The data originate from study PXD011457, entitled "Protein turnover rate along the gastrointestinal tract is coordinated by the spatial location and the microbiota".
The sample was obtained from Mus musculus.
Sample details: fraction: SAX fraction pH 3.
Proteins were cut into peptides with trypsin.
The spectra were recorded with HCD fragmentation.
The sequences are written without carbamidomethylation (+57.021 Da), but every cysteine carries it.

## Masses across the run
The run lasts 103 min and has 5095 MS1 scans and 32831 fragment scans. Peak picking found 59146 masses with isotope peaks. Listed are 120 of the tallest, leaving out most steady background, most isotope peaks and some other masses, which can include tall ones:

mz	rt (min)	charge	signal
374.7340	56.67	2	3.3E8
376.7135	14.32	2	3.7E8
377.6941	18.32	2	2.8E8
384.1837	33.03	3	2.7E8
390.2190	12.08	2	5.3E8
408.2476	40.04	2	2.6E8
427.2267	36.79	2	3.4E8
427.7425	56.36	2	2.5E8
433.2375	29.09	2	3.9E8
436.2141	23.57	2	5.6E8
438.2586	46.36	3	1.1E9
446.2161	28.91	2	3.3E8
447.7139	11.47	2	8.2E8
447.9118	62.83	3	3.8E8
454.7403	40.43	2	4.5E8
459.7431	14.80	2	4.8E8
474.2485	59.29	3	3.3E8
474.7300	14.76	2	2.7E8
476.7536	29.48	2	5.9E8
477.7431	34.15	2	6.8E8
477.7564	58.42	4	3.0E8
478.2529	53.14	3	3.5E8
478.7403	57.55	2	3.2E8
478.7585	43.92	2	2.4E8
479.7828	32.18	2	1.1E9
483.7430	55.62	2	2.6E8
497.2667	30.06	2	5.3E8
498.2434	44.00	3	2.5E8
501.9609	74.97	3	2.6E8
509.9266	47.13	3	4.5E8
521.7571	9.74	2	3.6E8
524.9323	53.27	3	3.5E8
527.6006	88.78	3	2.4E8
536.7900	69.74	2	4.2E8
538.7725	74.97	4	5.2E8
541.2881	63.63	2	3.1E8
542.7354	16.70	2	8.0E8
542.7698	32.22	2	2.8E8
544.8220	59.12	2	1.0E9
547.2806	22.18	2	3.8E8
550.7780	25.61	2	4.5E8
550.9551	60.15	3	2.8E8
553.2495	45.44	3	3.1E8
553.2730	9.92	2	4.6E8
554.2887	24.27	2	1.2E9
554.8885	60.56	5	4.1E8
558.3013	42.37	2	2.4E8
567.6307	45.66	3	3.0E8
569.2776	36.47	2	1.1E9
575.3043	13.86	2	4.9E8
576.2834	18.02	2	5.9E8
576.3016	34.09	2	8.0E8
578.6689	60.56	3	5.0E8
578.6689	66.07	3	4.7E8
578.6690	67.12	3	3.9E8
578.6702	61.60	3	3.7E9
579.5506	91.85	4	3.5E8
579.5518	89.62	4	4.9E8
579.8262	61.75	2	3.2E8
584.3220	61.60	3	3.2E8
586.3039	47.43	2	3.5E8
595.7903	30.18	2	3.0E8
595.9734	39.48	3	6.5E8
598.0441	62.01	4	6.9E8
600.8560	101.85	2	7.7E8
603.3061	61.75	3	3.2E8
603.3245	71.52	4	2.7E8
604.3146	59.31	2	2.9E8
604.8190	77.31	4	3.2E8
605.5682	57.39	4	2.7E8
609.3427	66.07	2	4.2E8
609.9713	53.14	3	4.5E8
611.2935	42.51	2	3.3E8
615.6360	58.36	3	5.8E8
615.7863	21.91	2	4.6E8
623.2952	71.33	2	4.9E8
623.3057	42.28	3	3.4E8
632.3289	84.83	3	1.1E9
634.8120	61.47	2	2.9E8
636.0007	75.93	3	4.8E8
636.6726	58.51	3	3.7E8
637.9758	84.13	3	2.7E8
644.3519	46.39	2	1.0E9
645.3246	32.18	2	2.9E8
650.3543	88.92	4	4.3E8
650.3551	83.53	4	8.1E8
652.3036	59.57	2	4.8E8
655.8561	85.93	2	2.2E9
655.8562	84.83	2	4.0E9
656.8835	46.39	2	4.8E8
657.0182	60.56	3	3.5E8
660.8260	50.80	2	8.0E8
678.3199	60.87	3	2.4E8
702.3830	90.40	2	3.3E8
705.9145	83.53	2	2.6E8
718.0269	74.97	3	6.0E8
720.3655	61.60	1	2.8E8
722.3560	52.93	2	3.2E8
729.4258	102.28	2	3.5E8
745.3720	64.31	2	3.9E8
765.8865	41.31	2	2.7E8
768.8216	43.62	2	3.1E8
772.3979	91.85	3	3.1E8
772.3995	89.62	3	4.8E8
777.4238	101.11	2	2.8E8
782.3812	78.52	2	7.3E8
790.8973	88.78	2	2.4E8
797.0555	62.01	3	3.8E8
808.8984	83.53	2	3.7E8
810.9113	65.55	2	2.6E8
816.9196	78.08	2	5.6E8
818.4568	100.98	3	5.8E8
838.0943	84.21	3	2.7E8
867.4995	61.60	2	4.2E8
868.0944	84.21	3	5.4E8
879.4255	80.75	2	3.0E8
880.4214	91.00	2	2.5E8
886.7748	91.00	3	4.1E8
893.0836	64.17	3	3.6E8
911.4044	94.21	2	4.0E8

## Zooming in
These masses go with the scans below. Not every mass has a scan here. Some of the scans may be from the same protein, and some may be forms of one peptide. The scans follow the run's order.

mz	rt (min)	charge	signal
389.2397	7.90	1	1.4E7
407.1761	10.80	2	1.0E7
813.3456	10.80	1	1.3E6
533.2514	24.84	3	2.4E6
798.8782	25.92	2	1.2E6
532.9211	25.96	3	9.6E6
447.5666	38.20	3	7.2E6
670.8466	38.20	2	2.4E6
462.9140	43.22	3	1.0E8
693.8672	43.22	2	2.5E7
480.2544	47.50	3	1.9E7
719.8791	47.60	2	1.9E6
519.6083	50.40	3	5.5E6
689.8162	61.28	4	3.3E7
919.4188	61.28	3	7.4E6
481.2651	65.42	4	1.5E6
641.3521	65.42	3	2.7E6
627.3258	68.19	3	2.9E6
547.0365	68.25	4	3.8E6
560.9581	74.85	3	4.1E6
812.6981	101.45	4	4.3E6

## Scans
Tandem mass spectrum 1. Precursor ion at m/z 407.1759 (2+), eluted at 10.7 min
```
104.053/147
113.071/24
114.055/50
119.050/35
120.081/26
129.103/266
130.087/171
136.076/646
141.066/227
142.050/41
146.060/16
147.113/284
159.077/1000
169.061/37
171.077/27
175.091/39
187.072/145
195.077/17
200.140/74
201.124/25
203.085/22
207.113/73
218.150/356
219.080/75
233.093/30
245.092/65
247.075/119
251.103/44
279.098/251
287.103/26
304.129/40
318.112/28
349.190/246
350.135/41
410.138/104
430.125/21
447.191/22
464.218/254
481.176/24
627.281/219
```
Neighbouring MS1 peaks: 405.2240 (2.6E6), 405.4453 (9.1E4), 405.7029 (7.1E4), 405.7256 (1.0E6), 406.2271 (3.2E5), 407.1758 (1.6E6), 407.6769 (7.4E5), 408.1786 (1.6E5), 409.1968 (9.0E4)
Call: DAYDMAK
Reliability: 99%
Also possible: none found
Source protein: [Pyruvate dehydrogenase (acetyl-transferring)] kinase isozyme 2, mitochondrial (Pdk2, Q9JK42)
Identified fragments:
imm M	104.053
y1-H2O	129.103
y1-NH3	130.087
imm Y	136.076
y1	147.113
a2	159.077
b2-H2O	169.061
internal-MA-CO	175.091
b2	187.072
y2-H2O	200.140
y2-NH3	201.124
internal-MA	203.085
y2	218.150
internal-DM-CO	219.080
internal-DM	247.075
internal-YD-CO	251.103
internal-YD	279.098
internal-DMA	318.112
y3	349.190
b3	350.135
internal-YDM	410.138
y4-NH3	447.191
y4	464.218
internal-AYDM	481.176
y5	627.281

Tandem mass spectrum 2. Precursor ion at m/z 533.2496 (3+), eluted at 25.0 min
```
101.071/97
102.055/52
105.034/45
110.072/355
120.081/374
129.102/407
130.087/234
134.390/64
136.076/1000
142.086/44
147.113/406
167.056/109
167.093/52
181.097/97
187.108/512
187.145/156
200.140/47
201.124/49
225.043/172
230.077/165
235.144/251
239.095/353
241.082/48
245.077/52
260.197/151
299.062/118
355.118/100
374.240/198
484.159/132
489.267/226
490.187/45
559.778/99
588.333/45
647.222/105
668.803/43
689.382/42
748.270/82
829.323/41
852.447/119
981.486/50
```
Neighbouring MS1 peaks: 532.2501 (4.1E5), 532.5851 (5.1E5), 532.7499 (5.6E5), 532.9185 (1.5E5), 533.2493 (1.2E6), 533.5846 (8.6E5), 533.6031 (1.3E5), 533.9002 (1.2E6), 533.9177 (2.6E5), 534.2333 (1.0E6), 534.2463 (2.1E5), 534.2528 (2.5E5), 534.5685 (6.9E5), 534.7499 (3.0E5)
Call: VYCGHEYTVN[Deamidated]NLK
Reliability: 95%
Also possible: none found
Source protein: Hydroxyacylglutathione hydrolase, mitochondrial (Hagh, Q99KB8)
Identified fragments:
imm E	102.055
imm H	110.072
y1-H2O	129.102
y1-NH3	130.087
imm Y	136.076
y1	147.113
internal-TV	201.124
internal-N[Deamidated]N	230.077
a2	235.144
y2	260.197
internal-CGH	355.118
y3	374.240
internal-CGHE	484.159
y4	489.267
y9++	559.778
y5	588.333
y6	689.382
y7	852.447
y8	981.486

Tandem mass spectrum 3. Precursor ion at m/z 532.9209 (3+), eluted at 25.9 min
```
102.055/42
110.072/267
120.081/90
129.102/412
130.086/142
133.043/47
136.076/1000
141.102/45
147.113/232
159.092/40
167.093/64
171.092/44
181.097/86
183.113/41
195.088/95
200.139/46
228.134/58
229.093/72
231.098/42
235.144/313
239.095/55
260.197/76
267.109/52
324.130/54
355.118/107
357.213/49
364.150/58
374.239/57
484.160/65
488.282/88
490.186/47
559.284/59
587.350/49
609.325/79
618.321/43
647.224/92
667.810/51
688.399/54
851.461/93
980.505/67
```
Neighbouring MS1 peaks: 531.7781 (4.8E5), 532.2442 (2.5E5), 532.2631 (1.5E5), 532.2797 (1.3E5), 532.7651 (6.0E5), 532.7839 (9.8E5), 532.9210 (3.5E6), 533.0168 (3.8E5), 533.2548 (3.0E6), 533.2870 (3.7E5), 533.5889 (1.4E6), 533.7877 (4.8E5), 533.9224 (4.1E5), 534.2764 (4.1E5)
Against scan 2, this peptide measures about 0.99 Da lighter. Shared peaks include that scan's y1, y2 and y3. Moved by the same mass: scan 2's y4 to 488.282, y5 to 587.350, y6 to 688.399, y7 to 851.461, y8 to 980.505.
Call: VYCGHEYTVNNLK
Reliability: 99%
Also possible: none found
Source protein: Hydroxyacylglutathione hydrolase, mitochondrial (Hagh, Q99KB8)
Identified fragments:
imm E	102.055
imm H	110.072
y1-H2O	129.102
y1-NH3	130.086
imm C(cam)	133.043
imm Y	136.076
y1	147.113
internal-GH-CO	167.093
internal-GH	195.088
internal-NL-CO	200.139
internal-NL	228.134
internal-NN	229.093
a2	235.144
y2	260.197
internal-HE	267.109
internal-GHE	324.130
internal-CGH	355.118
y3-NH3	357.213
y3	374.239
internal-CGHE	484.160
y4	488.282
y9++	559.284
y5	587.350
y11++	667.810
y6	688.399
y7	851.461
y8	980.505

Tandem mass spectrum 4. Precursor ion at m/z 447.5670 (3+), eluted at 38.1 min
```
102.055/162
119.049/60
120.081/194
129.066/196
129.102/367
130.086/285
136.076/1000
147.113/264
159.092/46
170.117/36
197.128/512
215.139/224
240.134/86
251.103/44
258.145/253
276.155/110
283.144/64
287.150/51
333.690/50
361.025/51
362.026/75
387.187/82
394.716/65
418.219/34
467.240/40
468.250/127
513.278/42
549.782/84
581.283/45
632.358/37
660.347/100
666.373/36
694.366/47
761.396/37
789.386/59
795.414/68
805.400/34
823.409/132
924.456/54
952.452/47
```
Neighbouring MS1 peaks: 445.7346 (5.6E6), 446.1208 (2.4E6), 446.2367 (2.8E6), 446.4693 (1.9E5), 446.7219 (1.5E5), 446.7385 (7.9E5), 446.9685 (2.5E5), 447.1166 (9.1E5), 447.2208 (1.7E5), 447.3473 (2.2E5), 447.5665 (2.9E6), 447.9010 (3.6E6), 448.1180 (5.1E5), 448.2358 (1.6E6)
Call: EIYFRNLEEK
Reliability: 99%
Also possible: none found
Source protein: Pentatricopeptide repeat-containing protein 2, mitochondrial (Ptcd2, Q8R3K3)
Identified fragments:
a1	102.055
imm F	120.081
y1-H2O	129.102
y1-NH3	130.086
imm Y	136.076
y1	147.113
a2	215.139
y2-H2O	258.145
y2	276.155
y3-H2O	387.187
y6++	394.716
internal-FRN	418.219
internal-YFR	467.240
y7++	468.250
internal-RNLE	513.278
y8++	549.782
internal-YFRN	581.283
a6	795.414
b6-H2O	805.400
b6	823.409

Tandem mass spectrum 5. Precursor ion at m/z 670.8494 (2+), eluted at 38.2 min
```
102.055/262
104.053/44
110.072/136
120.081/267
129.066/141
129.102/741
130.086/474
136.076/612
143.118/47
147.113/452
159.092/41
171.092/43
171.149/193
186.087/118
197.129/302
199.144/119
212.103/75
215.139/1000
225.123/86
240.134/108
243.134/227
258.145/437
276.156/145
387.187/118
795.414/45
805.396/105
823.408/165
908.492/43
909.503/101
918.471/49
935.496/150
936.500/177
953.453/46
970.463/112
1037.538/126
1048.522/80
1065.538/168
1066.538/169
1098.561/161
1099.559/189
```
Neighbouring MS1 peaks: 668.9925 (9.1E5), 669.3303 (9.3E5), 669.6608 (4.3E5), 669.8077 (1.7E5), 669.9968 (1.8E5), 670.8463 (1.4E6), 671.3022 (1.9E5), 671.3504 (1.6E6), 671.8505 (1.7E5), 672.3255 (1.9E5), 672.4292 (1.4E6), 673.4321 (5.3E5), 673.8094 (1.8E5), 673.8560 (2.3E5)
The same neutral mass as scan 4, at another charge and at about the same time. Recurring here: scan 4's b6, y1 and y2.
Call: EIYFRNLEEK
Reliability: 99%
Also possible: none found
Source protein: Pentatricopeptide repeat-containing protein 2, mitochondrial (Ptcd2, Q8R3K3)
Identified fragments:
a1	102.055
imm F	120.081
y1-H2O	129.102
y1-NH3	130.086
imm Y	136.076
y1	147.113
a2	215.139
b2-H2O	225.123
b2	243.134
y2-H2O	258.145
y2	276.156
y3-H2O	387.187
a6	795.414
b6-H2O	805.396
b6	823.408
y7	935.496
b7	936.500
a8	1037.538
b8	1065.538
b8 isotope	1066.538
y8	1098.561
y8 isotope	1099.559

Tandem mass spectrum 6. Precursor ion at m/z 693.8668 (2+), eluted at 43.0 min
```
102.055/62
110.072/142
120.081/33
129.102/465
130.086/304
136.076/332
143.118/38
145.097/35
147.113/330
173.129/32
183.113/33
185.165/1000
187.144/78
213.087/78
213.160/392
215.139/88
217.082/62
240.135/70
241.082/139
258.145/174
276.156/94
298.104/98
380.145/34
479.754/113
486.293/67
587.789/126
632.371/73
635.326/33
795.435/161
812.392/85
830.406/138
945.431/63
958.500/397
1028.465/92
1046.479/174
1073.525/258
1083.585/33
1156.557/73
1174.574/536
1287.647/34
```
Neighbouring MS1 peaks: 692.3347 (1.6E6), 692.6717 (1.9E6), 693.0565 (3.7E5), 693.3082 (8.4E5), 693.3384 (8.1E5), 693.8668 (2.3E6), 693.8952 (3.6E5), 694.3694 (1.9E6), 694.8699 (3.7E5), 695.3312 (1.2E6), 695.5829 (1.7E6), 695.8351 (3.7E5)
Call: VLTDYYRSLEK
Reliability: 99%
Also possible: none found
Source protein: Bifunctional 3'-phosphoadenosine 5'-phosphosulfate synthase 2 (Papss2, O88428)
Identified fragments:
imm E	102.055
y1-H2O	129.102
y1-NH3	130.086
imm Y	136.076
y1	147.113
a2	185.165
internal-LT-CO	187.144
b2	213.160
internal-LT	215.139
internal-TD	217.082
y2-H2O	258.145
y2	276.156
internal-TDY	380.145
y7++	479.754
y9++	587.789
y5	632.371
y10-H2O++	635.326
y6	795.435
y7	958.500
y8	1073.525
y9-H2O	1156.557
y9	1174.574
y10	1287.647

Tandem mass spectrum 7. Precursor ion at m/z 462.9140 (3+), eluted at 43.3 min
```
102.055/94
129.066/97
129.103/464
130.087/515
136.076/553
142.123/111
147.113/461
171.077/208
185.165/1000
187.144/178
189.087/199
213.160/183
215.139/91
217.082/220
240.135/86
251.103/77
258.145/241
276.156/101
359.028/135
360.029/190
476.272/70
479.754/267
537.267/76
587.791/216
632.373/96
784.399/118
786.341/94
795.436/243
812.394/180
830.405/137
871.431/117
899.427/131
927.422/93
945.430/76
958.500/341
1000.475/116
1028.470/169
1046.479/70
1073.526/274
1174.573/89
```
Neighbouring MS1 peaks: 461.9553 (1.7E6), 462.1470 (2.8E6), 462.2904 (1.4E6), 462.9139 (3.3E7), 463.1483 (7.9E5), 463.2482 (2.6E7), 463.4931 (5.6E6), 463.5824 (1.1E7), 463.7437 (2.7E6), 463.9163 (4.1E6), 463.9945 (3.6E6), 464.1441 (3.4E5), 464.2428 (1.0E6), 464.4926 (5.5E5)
The same neutral mass as scan 6, at another charge and at about the same time. Shared peaks include scan 6's y2, y5, y6, y7, y7++, y8, y9 and y9++.
Call: VLTDYYRSLEK
Reliability: 99%
Also possible: none found
Source protein: Bifunctional 3'-phosphoadenosine 5'-phosphosulfate synthase 2 (Papss2, O88428)
Identified fragments:
imm E	102.055
y1-H2O	129.103
y1-NH3	130.087
imm Y	136.076
y1	147.113
a2	185.165
internal-LT-CO	187.144
internal-TD-CO	189.087
b2	213.160
internal-LT	215.139
internal-TD	217.082
y2-H2O	258.145
y2	276.156
y4	476.272
y7++	479.754
y8++	537.267
y9++	587.791
y5	632.373
y6	795.436
y7	958.500
y8	1073.526
y9	1174.573

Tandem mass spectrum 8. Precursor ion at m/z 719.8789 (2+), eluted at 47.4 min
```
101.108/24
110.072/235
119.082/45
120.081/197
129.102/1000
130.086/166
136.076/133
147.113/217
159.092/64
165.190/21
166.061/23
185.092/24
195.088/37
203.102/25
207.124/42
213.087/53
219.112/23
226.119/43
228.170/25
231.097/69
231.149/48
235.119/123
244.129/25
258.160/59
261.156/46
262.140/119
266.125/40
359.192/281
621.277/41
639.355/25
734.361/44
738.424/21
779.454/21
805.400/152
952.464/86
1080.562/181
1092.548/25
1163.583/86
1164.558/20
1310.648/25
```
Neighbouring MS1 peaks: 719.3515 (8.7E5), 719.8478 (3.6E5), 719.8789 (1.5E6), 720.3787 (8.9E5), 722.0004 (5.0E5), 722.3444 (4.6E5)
Call: KFAIYRWDPDK
Reliability: 99%
Also possible: none found
Source protein: Succinate dehydrogenase [ubiquinone] iron-sulfur subunit, mitochondrial (Sdhb, Q9CQA3)
Identified fragments:
a1	101.108
imm F	120.081
y1-H2O	129.102
y1-NH3	130.086
imm Y	136.076
y1	147.113
imm W	159.092
internal-DP-CO	185.092
internal-DP	213.087
internal-FA	219.112
y2-H2O	244.129
b2-H2O	258.160
y2	262.140
y3	359.192
internal-YRWD	621.277
b6	779.454
b8	1080.562
y8	1092.548
y9	1163.583
y10	1310.648

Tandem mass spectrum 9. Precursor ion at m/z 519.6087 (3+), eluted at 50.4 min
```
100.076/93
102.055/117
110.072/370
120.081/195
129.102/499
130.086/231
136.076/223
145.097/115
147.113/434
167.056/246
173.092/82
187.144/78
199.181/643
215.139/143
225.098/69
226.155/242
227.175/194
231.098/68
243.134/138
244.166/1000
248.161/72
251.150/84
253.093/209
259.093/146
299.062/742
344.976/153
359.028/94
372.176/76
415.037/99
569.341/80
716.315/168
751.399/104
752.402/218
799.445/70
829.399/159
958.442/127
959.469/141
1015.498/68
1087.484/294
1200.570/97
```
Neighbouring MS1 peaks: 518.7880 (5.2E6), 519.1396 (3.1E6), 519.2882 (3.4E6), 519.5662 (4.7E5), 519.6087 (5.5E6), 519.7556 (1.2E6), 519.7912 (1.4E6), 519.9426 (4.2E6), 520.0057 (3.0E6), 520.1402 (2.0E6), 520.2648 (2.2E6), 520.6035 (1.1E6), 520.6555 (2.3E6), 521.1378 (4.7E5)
Call: LLEEICNLGRDPK
Reliability: 90%
Also possible: none found
Source protein: E3 ubiquitin-protein ligase HUWE1 (Huwe1, Q7TMY8)
Identified fragments:
imm E	102.055
y1-H2O	129.102
y1-NH3	130.086
y1	147.113
a2	199.181
y2-H2O	226.155
b2	227.175
y2	244.166
internal-LEE	372.176
y7	799.445
y8	959.469

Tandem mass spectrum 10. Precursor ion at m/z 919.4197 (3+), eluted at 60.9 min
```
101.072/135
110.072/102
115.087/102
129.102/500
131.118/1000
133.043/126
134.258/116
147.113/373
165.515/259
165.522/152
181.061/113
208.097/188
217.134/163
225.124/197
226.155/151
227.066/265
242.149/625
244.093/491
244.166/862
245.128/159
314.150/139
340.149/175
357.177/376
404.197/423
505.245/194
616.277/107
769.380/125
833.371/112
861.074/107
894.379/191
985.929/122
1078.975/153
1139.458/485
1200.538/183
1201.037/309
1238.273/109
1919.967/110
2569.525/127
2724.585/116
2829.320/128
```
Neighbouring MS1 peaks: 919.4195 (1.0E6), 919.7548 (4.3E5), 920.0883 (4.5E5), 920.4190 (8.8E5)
Call: LQDPFSVYRCHTIMNCTQTCPK
Reliability: 90%
Also possible: none found
Source protein: Succinate dehydrogenase [ubiquinone] iron-sulfur subunit, mitochondrial (Sdhb, Q9CQA3)
Identified fragments:
imm Q	101.072
imm H	110.072
y1-H2O	129.102
imm C(cam)	133.043
y1	147.113
internal-PF-CO	217.134
b2-NH3	225.124
y2-H2O	226.155
b2	242.149
internal-QD	244.093
y2	244.166
internal-PF	245.128
b3-NH3	340.149
b3	357.177
y3	404.197
y4	505.245
y5-NH3	616.277
b7-H2O	769.380
y7	894.379
y9	1139.458
y19++	1200.538
y19++ isotope	1201.037

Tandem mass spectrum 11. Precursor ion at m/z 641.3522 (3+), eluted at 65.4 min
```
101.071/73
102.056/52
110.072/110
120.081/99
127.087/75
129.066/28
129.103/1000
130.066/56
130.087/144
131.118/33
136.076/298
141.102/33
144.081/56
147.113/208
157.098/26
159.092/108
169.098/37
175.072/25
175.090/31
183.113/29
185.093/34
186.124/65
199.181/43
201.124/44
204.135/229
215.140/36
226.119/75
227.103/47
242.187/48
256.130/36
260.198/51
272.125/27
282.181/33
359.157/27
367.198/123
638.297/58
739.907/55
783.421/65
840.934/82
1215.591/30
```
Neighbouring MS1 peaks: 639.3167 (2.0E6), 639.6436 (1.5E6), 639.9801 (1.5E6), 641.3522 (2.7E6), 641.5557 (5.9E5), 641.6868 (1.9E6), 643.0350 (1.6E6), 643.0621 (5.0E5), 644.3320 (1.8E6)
Call: LKDSPALIARFDEVYGK
Reliability: 90%
Also possible: none found
Source protein: Pentatricopeptide repeat-containing protein 2, mitochondrial (Ptcd2, Q8R3K3)
Identified fragments:
imm E	102.056
imm F	120.081
y1-H2O	129.103
y1-NH3	130.087
imm Y	136.076
y1	147.113
y2-H2O	186.124
y2	204.135
b2	242.187
internal-SPA	256.130
internal-PAL	282.181
y3	367.198
y13++	739.907
y14++	783.421
y15++	840.934

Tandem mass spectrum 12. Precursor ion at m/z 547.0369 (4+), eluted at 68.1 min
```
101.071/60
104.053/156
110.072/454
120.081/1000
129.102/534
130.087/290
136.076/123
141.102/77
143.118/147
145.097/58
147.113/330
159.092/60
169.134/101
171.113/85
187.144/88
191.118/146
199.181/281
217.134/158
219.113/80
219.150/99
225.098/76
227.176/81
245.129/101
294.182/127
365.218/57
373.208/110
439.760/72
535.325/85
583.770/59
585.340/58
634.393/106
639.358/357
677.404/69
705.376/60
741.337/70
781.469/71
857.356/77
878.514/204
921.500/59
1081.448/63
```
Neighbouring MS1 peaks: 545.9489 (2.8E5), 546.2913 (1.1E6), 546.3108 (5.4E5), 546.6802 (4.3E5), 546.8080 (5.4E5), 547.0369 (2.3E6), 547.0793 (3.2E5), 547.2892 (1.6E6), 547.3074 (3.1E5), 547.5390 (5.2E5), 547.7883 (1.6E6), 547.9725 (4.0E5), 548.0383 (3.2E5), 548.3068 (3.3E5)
Call: ILMNPQRDDSHPFVGLAFK
Reliability: 90%
Also possible: none found
Source protein: Elongation factor G, mitochondrial (Gfm1, Q8K0D5)
Identified fragments:
imm Q	101.071
imm M	104.053
imm H	110.072
imm F	120.081
y1-H2O	129.102
y1-NH3	130.087
internal-GL-CO	143.118
y1	147.113
internal-GL	171.113
internal-AF-CO	191.118
a2	199.181
internal-PF-CO	217.134
internal-AF	219.113
internal-SH	225.098
b2	227.176
internal-PF	245.129
y2	294.182
y3	365.218
y8++	439.760
y5	535.325
internal-PFVGLA	585.340
y6	634.393
y7	781.469
y8	878.514

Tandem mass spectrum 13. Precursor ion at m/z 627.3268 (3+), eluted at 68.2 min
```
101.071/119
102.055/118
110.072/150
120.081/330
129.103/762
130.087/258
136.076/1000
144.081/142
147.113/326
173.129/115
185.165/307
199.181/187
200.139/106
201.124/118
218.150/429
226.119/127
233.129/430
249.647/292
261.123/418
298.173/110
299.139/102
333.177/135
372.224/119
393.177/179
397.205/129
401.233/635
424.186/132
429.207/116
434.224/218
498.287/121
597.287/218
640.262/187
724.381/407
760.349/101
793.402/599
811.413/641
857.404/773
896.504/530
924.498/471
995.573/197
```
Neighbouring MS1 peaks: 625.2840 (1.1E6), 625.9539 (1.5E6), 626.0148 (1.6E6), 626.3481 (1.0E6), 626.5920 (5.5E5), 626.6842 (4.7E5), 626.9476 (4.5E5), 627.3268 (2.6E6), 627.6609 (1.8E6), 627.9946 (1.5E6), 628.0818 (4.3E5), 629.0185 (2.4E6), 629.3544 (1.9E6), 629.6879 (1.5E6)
Call: RMLPPESLVPYYTDAK
Reliability: 99%
Also possible: none found
Source protein: Large ribosomal subunit protein uL15m (Mrpl15, Q9CPR5)
Identified fragments:
imm E	102.055
y1-H2O	129.103
y1-NH3	130.087
imm Y	136.076
y1	147.113
internal-SL-CO	173.129
y2-H2O	200.139
internal-SL	201.124
y2	218.150
internal-PY-CO	233.129
b4++	249.647
internal-PY	261.123
b5++	298.173
y3	333.177
b7-H2O++	397.205
b3	401.233
internal-PYY	424.186
y7++	429.207
y4	434.224
b4	498.287
y5	597.287
internal-PYYTD	640.262
b6	724.381
y6	760.349
b7-H2O	793.402
b7	811.413
y7	857.404
a8	896.504
b8	924.498

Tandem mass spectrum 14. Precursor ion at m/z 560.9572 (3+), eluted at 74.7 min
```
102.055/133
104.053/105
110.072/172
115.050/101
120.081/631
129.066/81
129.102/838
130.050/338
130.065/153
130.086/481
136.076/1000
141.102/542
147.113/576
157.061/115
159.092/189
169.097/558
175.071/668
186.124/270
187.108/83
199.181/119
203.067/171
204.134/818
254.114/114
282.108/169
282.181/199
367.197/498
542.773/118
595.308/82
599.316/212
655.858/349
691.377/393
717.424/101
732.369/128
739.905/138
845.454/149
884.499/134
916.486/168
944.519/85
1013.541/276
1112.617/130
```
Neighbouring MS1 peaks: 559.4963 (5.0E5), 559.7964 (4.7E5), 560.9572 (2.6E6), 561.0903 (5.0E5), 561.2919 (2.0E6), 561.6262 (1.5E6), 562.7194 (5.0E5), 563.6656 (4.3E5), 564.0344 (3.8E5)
Against scan 11, this peptide measures about 241.19 Da lighter. Shared peaks include scan 11's y1, y2, y3 and y13++.
Call: DSPALIARFDEVYGK
Reliability: 99%
Also possible: none found
Source protein: Pentatricopeptide repeat-containing protein 2, mitochondrial (Ptcd2, Q8R3K3)
Identified fragments:
imm E	102.055
imm F	120.081
y1-H2O	129.102
y1-NH3	130.086
imm Y	136.076
internal-PA-CO	141.102
y1	147.113
internal-PA	169.097
a2	175.071
y2-H2O	186.124
y2-NH3	187.108
b2	203.067
y2	204.134
b3-H2O	282.108
internal-PAL	282.181
y3	367.197
y9++	542.773
y5	595.308
y10++	599.316
y11++	655.858
y12++	691.377
y13++	739.905

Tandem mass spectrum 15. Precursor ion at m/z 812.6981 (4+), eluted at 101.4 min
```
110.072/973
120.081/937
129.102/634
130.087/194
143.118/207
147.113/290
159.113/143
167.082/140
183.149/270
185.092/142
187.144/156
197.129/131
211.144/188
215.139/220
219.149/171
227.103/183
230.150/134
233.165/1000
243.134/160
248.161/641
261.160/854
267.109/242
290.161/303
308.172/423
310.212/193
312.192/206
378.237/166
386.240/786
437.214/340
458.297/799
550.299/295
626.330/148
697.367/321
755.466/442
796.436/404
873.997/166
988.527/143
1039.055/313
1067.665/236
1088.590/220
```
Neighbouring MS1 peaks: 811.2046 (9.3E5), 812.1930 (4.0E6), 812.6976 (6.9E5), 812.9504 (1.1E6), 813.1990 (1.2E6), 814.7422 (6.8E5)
Call: GIHELFVPENKVDQIRAEAETLPSLPITK selected as M+3
Reliability: 85%
Also possible: none of these (prob. 15%)
Source protein: Bifunctional 3'-phosphoadenosine 5'-phosphosulfate synthase 2 (Papss2, O88428)
Identified fragments:
imm H	110.072
imm F	120.081
y1-H2O	129.102
y1-NH3	130.087
a2	143.118
y1	147.113
internal-PS-H2O	167.082
internal-LP-CO	183.149
internal-PS	185.092
internal-TL-CO	187.144
internal-VP	197.129
internal-LP	211.144
internal-TL	215.139
internal-PE	227.103
y2-H2O	230.150
internal-LF-CO	233.165
internal-EL	243.134
y2	248.161
internal-LF	261.160
internal-HE	267.109
b3-H2O	290.161
b3	308.172
internal-TLP	312.192
y7++	378.237
b4	437.214
y4	458.297
b5	550.299
b6	697.367
y7	755.466
b7	796.436

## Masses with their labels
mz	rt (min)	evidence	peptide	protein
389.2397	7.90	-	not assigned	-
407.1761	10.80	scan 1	DAYDMAK	Pdk2
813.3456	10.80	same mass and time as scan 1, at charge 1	DAYDMAK	Pdk2
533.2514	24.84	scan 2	VYCGHEYTVN[Deamidated]NLK	Hagh
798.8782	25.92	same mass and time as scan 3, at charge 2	VYCGHEYTVNNLK	Hagh
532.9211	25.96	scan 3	VYCGHEYTVNNLK	Hagh
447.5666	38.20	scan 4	EIYFRNLEEK	Ptcd2
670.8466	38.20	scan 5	EIYFRNLEEK	Ptcd2
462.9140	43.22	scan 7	VLTDYYRSLEK	Papss2
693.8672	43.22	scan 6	VLTDYYRSLEK	Papss2
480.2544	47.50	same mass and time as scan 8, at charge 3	KFAIYRWDPDK	Sdhb
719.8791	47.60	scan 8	KFAIYRWDPDK	Sdhb
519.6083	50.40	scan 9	LLEEICNLGRDPK	Huwe1
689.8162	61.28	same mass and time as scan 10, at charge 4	LQDPFSVYRCHTIMNCTQTCPK	Sdhb
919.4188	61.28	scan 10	LQDPFSVYRCHTIMNCTQTCPK	Sdhb
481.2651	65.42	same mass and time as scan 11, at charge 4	LKDSPALIARFDEVYGK	Ptcd2
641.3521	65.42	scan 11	LKDSPALIARFDEVYGK	Ptcd2
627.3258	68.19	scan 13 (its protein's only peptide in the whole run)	RMLPPESLVPYYTDAK	Mrpl15 (rests on one peptide)
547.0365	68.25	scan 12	ILMNPQRDDSHPFVGLAFK	Gfm1
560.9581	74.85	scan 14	DSPALIARFDEVYGK	Ptcd2
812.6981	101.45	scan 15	GIHELFVPENKVDQIRAEAETLPSLPITK selected as M+3	Papss2

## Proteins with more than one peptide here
- Scans 4, 5, 11 and 14: 3 peptides of Pentatricopeptide repeat-containing protein 2, mitochondrial (Ptcd2, Q8R3K3). These scans cover residues 67-76 and 315-331 of its 381 residues.
- Scans 6, 7 and 15: 2 peptides of Bifunctional 3'-phosphoadenosine 5'-phosphosulfate synthase 2 (Papss2, O88428). These scans cover residues 224-252 and 609-619 of its 621 residues.
- Scans 8 and 10: 2 peptides of Succinate dehydrogenase [ubiquinone] iron-sulfur subunit, mitochondrial (Sdhb, Q9CQA3). These scans cover residues 43-53 and 236-257 of its 282 residues.